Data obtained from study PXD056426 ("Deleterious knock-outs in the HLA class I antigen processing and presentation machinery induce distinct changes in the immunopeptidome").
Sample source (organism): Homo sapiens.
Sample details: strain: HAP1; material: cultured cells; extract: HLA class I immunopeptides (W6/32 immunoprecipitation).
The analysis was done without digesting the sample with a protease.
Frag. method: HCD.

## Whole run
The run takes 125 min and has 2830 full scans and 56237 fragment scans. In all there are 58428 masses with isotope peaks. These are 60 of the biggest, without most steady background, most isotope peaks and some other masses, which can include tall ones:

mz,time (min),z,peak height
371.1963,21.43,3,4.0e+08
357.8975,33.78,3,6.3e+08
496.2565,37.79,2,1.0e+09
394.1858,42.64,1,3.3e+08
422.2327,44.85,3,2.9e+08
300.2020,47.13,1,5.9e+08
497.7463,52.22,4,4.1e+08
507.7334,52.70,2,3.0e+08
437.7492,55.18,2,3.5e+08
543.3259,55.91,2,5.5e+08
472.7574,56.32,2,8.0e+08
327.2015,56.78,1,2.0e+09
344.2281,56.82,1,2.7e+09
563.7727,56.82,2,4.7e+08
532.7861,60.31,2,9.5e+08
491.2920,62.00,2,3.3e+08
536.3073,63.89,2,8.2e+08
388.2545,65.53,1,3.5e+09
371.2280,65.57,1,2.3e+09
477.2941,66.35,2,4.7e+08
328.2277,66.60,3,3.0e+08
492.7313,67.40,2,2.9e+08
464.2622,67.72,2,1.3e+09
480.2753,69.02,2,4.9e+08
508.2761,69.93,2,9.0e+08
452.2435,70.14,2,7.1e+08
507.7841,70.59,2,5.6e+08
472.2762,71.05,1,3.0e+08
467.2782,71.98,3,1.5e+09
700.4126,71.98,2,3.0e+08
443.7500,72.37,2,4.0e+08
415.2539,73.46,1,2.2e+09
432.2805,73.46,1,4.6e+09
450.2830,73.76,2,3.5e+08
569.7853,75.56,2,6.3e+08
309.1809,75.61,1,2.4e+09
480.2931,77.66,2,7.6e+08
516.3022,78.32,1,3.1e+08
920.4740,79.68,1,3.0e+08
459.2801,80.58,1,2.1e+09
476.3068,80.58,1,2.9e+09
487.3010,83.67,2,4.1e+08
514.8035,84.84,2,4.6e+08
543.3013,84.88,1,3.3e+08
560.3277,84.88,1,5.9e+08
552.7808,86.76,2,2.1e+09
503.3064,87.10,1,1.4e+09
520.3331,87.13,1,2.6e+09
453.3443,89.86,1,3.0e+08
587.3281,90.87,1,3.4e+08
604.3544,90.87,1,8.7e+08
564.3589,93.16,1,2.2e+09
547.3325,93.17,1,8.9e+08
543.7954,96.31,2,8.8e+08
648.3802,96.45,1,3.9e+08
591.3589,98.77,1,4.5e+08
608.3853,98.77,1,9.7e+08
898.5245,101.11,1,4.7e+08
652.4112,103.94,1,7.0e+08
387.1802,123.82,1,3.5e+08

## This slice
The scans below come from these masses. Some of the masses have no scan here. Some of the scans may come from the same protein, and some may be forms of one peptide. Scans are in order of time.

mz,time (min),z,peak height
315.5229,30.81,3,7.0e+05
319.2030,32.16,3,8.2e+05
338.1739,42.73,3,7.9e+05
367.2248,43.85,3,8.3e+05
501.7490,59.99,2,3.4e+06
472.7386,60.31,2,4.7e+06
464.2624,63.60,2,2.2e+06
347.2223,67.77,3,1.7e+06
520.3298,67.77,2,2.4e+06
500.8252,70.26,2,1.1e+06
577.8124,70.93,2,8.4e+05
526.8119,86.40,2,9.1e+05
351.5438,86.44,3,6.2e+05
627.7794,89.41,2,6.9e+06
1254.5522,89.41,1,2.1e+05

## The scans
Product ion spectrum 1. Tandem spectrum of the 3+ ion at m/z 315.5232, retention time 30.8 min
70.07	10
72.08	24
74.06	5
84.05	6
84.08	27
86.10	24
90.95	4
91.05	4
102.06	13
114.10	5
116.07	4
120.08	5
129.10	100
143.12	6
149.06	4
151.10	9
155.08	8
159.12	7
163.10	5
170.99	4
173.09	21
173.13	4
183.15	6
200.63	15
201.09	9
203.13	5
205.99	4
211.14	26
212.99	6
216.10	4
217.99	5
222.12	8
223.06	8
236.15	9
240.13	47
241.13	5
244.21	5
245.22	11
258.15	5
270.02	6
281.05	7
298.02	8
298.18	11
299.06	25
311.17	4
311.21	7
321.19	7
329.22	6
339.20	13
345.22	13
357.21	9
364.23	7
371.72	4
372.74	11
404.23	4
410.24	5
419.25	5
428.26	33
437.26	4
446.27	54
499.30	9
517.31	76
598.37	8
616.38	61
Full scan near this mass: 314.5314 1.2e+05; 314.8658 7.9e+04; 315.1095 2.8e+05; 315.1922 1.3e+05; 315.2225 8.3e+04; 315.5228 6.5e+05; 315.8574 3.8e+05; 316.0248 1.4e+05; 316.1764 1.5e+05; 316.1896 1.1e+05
Rank 1: AEKVATRGL
Confidence: 0.50
Other possibilities: AEKVASRIA - 0.45
The fragments do not clearly separate these candidates.
Protein: Small ribosomal subunit protein uS3 (RPS3, P23396), if the peptide is right
Ion assignments, taking the likeliest candidate: 72.08 immonium V, 74.06 immonium T, 84.05 immonium E-H2O, 84.08 immonium K-NH3, 86.10 immonium L/I, 102.06 immonium E, 173.09 a2, 201.09 b2, 240.13 internal EK-H2O, 258.15 internal EK, 311.17 b3-H2O, 339.20 internal EKV-H2O, 345.22 y3, 357.21 internal EKV, 364.23 y7-NH3 2+, 372.74 y7 2+, 410.24 b4-H2O, 428.26 b4, 437.26 y8 2+, 446.27 y4, 499.30 y5-H2O, 517.31 y5, 598.37 y6-H2O, 616.38 y6

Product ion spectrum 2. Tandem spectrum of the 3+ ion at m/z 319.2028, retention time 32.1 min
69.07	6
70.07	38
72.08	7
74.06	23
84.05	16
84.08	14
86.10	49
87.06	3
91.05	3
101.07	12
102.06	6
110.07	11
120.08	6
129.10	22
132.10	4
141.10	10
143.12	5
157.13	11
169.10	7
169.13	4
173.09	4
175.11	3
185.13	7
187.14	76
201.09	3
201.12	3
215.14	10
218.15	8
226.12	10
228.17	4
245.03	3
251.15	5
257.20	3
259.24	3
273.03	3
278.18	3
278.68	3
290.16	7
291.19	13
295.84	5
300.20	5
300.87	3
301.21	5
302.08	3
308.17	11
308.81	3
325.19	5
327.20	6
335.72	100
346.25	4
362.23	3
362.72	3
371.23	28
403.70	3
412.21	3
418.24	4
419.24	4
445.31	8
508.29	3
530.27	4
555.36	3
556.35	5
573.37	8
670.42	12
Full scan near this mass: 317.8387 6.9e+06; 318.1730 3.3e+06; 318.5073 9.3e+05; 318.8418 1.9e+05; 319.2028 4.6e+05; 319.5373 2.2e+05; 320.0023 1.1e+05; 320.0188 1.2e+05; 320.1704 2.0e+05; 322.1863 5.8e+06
Rank 1: TLAPQVKKA
Confidence: 0.99
Protein: Exonuclease V (EXO5, Q9H790)
Ion assignments: 70.07 immonium P, 72.08 immonium V, 74.06 a1, 84.05 immonium Q-NH3, 84.08 immonium K-NH3, 86.10 immonium L/I, 101.07 immonium Q, 141.10 internal AP-CO, 157.13 internal LA-CO, 169.10 internal AP, 185.13 internal LA, 187.14 a2, 201.12 y2-NH3, 215.14 b2, 218.15 y2, 226.12 internal PQ, 228.17 internal VK, 257.20 internal KK, 278.68 y5-NH3 2+, 325.19 internal PQV, 327.20 y6-NH3 2+, 335.72 y6 2+, 346.25 y3, 362.72 y7-NH3 2+, 371.23 y7 2+, 445.31 y4, 556.35 y5-NH3, 573.37 y5, 670.42 y6

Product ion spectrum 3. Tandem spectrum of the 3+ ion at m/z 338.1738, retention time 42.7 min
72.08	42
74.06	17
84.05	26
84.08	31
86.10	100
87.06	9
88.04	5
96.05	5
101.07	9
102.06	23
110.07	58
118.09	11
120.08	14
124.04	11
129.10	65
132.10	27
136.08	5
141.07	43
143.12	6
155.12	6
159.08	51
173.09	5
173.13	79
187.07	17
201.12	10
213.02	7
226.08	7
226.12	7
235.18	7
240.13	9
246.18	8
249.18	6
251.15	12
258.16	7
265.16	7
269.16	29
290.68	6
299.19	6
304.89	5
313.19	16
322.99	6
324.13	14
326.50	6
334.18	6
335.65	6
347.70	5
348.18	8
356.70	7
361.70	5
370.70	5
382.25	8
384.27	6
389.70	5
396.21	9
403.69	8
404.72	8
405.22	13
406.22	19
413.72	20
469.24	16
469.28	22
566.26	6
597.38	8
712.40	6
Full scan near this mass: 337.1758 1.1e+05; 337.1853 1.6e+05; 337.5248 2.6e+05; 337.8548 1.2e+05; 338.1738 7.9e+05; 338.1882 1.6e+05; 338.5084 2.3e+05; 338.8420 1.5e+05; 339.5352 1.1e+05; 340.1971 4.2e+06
Rank 1: GENDKSLHL
Confidence: 0.99
Protein: Nuclear factor erythroid 2-related factor 2 (NFE2L2, Q16236)
Ion assignments: 84.05 immonium E-H2O, 84.08 immonium K-NH3, 86.10 immonium L/I, 87.06 immonium N, 88.04 immonium D, 102.06 immonium E, 110.07 immonium H, 132.10 y1, 159.08 a2, 187.07 b2, 251.15 y2-H2O, 269.16 y2, 290.68 y5-NH3 2+, 299.19 y5 2+, 347.70 y6-H2O 2+, 356.70 y6 2+, 382.25 y3, 404.72 y7-H2O 2+, 405.22 y7-NH3 2+, 413.72 y7 2+, 469.24 y8-H2O 2+, 469.28 y4, 597.38 y5, 712.40 y6

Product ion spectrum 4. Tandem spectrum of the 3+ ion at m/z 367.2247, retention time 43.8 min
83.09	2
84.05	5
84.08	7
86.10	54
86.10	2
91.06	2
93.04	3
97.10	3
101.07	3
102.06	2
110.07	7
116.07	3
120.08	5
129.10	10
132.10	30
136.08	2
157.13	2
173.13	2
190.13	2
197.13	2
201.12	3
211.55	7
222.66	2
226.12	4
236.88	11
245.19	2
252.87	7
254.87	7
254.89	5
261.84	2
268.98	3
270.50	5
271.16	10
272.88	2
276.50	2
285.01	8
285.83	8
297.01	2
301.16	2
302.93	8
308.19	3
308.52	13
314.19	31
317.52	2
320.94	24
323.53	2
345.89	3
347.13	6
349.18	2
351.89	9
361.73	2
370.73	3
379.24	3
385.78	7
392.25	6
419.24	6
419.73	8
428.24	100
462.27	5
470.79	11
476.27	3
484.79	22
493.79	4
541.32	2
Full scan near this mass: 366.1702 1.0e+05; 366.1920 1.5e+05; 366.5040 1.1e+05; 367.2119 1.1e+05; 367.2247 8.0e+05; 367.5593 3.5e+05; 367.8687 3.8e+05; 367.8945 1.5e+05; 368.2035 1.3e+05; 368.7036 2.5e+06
Rank 1: RLRDKADLL
Confidence: 0.95
Protein: CBY1-interacting BAR domain-containing protein 1 (CIBAR1, A1XBS5)
Ion assignments: 84.08 immonium K-NH3, 86.10 immonium L/I, 132.10 y1, 245.19 y2, 271.16 b4 2+, 361.73 b6-H2O 2+, 370.73 b6 2+, 419.24 b7-H2O 2+, 419.73 b7-NH3 2+, 428.24 b7 2+, 476.27 b8-NH3 2+, 484.79 b8 2+, 541.32 b4

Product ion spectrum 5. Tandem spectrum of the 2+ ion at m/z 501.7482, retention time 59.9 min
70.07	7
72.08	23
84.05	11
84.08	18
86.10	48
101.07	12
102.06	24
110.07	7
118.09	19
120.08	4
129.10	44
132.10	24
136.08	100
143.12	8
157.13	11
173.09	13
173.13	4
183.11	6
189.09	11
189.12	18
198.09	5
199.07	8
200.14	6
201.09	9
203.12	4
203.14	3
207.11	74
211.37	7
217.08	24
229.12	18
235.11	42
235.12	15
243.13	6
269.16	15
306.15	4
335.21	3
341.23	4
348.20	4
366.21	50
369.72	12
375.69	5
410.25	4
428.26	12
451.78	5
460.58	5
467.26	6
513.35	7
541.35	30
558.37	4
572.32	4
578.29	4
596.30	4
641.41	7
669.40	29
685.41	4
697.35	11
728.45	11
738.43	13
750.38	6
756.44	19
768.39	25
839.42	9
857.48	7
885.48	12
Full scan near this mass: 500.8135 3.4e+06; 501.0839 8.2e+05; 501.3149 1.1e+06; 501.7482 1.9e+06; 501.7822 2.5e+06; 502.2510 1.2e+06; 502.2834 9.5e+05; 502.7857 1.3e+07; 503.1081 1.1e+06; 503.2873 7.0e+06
Rank 1: YAATETPHL
Confidence: 0.99
Protein: CBY1-interacting BAR domain-containing protein 1 (CIBAR1, A1XBS5)
Ion assignments: 70.07 immonium P, 84.05 immonium E-H2O, 86.10 immonium L/I, 102.06 immonium E, 110.07 immonium H, 132.10 y1, 136.08 immonium Y, 173.09 internal AT, 207.11 a2, 235.11 b2, 235.12 internal PH, 269.16 y2, 306.15 b3, 348.20 y3-H2O, 366.21 y3, 375.69 y7-H2O 2+, 467.26 y4, 578.29 y5-H2O, 596.30 y5, 697.35 y6, 750.38 y7-H2O, 768.39 y7, 839.42 y8

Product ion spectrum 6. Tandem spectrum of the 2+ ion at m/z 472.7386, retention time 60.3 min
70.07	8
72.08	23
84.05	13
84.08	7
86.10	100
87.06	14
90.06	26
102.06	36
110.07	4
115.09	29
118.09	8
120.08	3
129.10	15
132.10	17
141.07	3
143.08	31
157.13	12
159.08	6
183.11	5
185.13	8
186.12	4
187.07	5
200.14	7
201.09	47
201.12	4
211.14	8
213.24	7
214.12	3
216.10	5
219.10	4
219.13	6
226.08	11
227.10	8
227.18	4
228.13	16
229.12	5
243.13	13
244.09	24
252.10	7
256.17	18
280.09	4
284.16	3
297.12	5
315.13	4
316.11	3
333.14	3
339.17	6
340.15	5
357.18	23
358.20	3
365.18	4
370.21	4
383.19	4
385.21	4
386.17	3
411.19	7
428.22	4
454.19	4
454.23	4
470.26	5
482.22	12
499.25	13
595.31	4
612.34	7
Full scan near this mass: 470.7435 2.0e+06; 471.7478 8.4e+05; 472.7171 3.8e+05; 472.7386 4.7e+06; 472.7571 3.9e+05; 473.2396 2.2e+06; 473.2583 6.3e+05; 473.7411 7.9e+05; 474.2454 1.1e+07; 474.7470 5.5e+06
Rank 1: AAIENLNEA
Confidence: 0.98
Protein: Anaphase-promoting complex subunit 5 (ANAPC5, Q9UJX4)
Ion assignments: 84.05 immonium E-H2O, 86.10 immonium L/I, 87.06 immonium N, 90.06 y1, 102.06 immonium E, 115.09 a2, 143.08 b2, 157.13 internal AI-CO, 185.13 internal AI, 200.14 internal NL-CO, 201.09 y2-H2O, 216.10 internal EN-CO, 219.10 y2, 226.08 internal EN-H2O, 228.13 internal NL, 243.13 internal IE, 244.09 internal EN, 256.17 b3, 315.13 y3-H2O, 316.11 y3-NH3, 333.14 y3, 339.17 internal IEN-H2O, 357.18 internal IEN, 385.21 b4, 428.22 y4-H2O, 470.26 internal IENL, 482.22 b5-NH3, 499.25 b5, 595.31 b6-NH3, 612.34 b6

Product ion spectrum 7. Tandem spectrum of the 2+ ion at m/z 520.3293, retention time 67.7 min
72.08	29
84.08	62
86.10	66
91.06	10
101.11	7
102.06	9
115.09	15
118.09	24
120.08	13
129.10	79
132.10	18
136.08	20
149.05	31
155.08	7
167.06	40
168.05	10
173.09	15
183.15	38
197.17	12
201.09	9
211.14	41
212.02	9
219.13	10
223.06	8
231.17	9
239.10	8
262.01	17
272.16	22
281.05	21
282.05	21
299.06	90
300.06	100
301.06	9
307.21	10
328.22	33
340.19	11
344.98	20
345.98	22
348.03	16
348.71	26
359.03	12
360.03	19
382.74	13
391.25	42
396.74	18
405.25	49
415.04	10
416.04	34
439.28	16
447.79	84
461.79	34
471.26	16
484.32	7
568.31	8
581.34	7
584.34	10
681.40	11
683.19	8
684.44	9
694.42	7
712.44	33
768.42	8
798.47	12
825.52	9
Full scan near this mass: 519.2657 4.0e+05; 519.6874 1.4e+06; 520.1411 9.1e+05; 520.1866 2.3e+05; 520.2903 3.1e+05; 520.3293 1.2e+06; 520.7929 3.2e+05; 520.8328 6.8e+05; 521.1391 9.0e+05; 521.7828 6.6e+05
Rank 1: KINKDLPLV
Confidence: 0.99
Protein: Centrosomal protein of 78 kDa (CEP78, Q5JTW2)
Ion assignments: 72.08 immonium V, 84.08 immonium K-NH3, 86.10 immonium L/I, 101.11 a1, 118.09 y1, 231.17 y2, 328.22 y3, 396.74 b7-NH3 2+, 405.25 b7 2+, 461.79 b8 2+, 471.26 internal INKD, 484.32 b4, 581.34 b5-H2O, 684.44 a6, 694.42 b6-H2O, 712.44 b6, 798.47 y7

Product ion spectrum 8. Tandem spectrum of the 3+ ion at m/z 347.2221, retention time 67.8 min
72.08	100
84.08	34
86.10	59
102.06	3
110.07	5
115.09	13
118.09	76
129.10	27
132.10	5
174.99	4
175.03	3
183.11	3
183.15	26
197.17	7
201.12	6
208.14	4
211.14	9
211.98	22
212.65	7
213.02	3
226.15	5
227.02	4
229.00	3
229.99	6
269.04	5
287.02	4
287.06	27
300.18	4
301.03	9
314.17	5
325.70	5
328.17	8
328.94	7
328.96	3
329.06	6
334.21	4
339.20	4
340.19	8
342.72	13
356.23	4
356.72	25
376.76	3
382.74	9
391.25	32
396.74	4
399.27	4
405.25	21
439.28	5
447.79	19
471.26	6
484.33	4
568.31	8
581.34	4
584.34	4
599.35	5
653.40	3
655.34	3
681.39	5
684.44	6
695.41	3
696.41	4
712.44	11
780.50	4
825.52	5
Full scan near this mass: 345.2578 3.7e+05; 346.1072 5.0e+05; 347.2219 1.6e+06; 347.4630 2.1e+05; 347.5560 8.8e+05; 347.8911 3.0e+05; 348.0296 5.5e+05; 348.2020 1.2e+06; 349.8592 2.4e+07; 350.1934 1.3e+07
Same neutral mass as scan 7, in a different charge state and at about the same time. The peaks in common include scan 7's b4, b6, b7 2+ and y1.
Rank 1: KINKDLPLV
Confidence: 0.99
Protein: Centrosomal protein of 78 kDa (CEP78, Q5JTW2)
Ion assignments: 72.08 immonium V, 84.08 immonium K-NH3, 86.10 immonium L/I, 118.09 y1, 183.15 internal LP-CO, 211.14 internal LP, 300.18 b5 2+, 339.20 b3-NH3, 356.23 b3, 356.72 b6 2+, 396.74 b7-NH3 2+, 405.25 b7 2+, 471.26 internal INKD, 484.33 b4, 581.34 b5-H2O, 599.35 b5, 684.44 a6, 695.41 b6-NH3, 712.44 b6

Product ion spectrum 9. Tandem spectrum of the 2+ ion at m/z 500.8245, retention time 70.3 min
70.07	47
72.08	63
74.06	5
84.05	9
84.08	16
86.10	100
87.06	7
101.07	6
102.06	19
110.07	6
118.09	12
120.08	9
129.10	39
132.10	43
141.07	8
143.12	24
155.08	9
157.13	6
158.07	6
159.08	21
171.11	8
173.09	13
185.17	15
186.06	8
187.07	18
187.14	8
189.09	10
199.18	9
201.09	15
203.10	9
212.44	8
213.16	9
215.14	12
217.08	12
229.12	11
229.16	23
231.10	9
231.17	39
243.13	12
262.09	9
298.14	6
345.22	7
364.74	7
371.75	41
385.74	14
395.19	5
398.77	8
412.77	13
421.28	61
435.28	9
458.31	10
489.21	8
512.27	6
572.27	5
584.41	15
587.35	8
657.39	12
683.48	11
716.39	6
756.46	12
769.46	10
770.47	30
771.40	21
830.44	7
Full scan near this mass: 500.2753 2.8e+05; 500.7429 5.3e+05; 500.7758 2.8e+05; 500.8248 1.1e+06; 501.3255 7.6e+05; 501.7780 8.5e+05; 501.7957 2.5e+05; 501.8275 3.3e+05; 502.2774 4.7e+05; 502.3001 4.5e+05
Rank 1: GEKKTLIVL
Confidence: 0.75
Other possibilities: TLKNSLIVI - 0.15
The fragments do not clearly separate these candidates.
Protein: Motile sperm domain-containing protein 2 (MOSPD2, Q8NHP6), if the peptide is right
Ion assignments, taking the likeliest candidate: 72.08 immonium V, 74.06 immonium T, 84.05 immonium E-H2O, 84.08 immonium K-NH3, 86.10 immonium L/I, 102.06 immonium E, 132.10 y1, 159.08 a2, 187.07 b2, 213.16 y2-H2O, 231.17 y2, 298.14 b3-NH3, 385.74 b7 2+, 435.28 b8 2+, 657.39 b6, 770.47 b7

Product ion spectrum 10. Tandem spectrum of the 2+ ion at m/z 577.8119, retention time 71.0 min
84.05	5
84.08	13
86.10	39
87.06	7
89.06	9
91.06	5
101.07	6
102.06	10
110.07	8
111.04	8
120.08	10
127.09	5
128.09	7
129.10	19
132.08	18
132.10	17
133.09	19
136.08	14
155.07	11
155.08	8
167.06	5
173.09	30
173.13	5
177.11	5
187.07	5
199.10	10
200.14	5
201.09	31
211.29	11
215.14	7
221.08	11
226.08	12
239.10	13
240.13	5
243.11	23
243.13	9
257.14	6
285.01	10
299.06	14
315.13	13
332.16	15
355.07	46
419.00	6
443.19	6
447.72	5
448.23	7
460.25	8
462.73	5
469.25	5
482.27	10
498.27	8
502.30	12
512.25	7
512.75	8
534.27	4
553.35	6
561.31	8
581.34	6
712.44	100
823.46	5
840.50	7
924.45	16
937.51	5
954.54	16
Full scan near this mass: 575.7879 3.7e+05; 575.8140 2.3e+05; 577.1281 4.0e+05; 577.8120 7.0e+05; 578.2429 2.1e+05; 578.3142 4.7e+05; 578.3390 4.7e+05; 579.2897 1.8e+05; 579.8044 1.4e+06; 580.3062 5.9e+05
Rank 1: AENQPIRDVL
Confidence: 0.99
Protein: Leucine-rich PPR motif-containing protein, mitochondrial (LRPPRC, P42704)
Ion assignments: 84.05 immonium E-H2O, 86.10 immonium L/I, 87.06 immonium N, 101.07 immonium Q, 102.06 immonium E, 132.10 y1, 173.09 a2, 201.09 b2, 315.13 b3, 443.19 b4, 462.73 b8 2+, 482.27 internal PIRD, 502.30 y4, 581.34 internal PIRDV, 712.44 y6, 823.46 y7-NH3, 840.50 y7, 924.45 b8, 937.51 y8-NH3, 954.54 y8

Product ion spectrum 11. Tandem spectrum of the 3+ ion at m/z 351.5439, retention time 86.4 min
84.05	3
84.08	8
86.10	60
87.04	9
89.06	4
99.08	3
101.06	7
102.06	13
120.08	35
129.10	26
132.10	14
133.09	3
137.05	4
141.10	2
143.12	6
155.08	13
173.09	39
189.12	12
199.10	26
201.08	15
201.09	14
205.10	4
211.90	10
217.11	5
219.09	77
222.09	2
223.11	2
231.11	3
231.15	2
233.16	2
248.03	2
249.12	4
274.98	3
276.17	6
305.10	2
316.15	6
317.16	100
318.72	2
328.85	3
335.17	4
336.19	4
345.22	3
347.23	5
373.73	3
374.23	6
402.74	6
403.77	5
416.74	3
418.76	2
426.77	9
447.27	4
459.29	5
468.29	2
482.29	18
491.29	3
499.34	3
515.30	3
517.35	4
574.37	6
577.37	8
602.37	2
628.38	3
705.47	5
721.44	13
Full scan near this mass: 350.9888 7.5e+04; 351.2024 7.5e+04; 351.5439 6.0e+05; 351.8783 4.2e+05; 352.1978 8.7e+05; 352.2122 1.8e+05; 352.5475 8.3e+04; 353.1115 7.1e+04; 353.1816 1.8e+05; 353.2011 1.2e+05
Rank 1: AEFKKIFGL
Confidence: 0.99
Protein: Ligand-dependent nuclear receptor-interacting factor 1 (LRIF1, Q5T3J3)
Ion assignments: 84.05 immonium E-H2O, 84.08 immonium K-NH3, 86.10 immonium L/I, 102.06 immonium E, 120.08 immonium F, 132.10 y1, 173.09 a2, 189.12 y2, 201.09 b2, 336.19 y3, 426.77 y7 2+, 482.29 y8-H2O 2+, 491.29 y8 2+, 517.35 internal FKKI, 577.37 y5, 705.47 y6

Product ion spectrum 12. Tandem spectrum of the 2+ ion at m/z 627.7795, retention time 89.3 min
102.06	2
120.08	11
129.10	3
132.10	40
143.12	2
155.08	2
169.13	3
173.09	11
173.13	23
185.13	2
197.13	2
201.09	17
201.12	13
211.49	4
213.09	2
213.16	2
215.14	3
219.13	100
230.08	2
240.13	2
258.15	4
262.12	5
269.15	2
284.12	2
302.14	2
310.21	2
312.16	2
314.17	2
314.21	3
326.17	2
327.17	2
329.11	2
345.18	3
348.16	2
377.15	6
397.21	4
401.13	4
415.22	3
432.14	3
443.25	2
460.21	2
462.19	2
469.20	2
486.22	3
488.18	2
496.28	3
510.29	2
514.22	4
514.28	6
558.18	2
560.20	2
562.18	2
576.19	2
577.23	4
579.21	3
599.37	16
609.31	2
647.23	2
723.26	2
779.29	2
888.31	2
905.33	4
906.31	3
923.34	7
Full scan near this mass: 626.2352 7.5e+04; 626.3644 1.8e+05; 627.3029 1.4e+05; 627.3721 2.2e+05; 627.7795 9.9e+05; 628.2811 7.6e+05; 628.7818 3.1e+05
Rank 1: AEFNDSDSGISL
Confidence: 0.99
Protein: Nuclear factor erythroid 2-related factor 2 (NFE2L2, Q16236)
Ion assignments: 102.06 immonium E, 120.08 immonium F, 132.10 y1, 173.09 a2, 201.09 b2, 201.12 y2-H2O, 219.13 y2, 230.08 internal ND, 240.13 internal SGI-H2O, 258.15 internal SGI, 262.12 internal FN, 314.21 y3-H2O, 345.18 internal SGIS, 348.16 b3, 377.15 internal FND, 432.14 internal NDSD, 462.19 b4, 560.20 b5-NH3, 577.23 b5, 647.23 b6-NH3, 779.29 b7, 905.33 b9-H2O, 906.31 b9-NH3, 923.34 b9

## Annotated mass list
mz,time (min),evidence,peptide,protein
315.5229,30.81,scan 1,AEKVATRGL (uncertain),"RPS3, if the peptide is right"
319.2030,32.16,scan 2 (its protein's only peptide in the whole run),TLAPQVKKA,EXO5 (rests on one peptide)
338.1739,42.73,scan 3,GENDKSLHL,NFE2L2
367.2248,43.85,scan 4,RLRDKADLL,CIBAR1
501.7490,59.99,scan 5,YAATETPHL,CIBAR1
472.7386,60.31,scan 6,AAIENLNEA,ANAPC5
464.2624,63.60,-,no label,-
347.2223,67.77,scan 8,KINKDLPLV,CEP78
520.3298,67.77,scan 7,KINKDLPLV,CEP78
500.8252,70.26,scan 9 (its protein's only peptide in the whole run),GEKKTLIVL (uncertain),"MOSPD2, if the peptide is right (rests on one peptide)"
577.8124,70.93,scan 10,AENQPIRDVL,LRPPRC
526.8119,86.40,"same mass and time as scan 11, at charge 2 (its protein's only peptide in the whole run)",AEFKKIFGL,LRIF1 (rests on one peptide)
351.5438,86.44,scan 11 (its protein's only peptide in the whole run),AEFKKIFGL,LRIF1 (rests on one peptide)
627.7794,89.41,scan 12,AEFNDSDSGISL,NFE2L2
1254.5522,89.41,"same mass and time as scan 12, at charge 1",AEFNDSDSGISL,NFE2L2

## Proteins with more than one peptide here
- Scans 3 and 12: 2 peptides of Nuclear factor erythroid 2-related factor 2 (NFE2L2, Q16236). These scans cover residues 337-348 and 544-552 of its 605 residues.
- Scans 4 and 5: 2 peptides of CBY1-interacting BAR domain-containing protein 1 (CIBAR1, A1XBS5). These scans cover residues 43-51 and 58-66 of its 289 residues.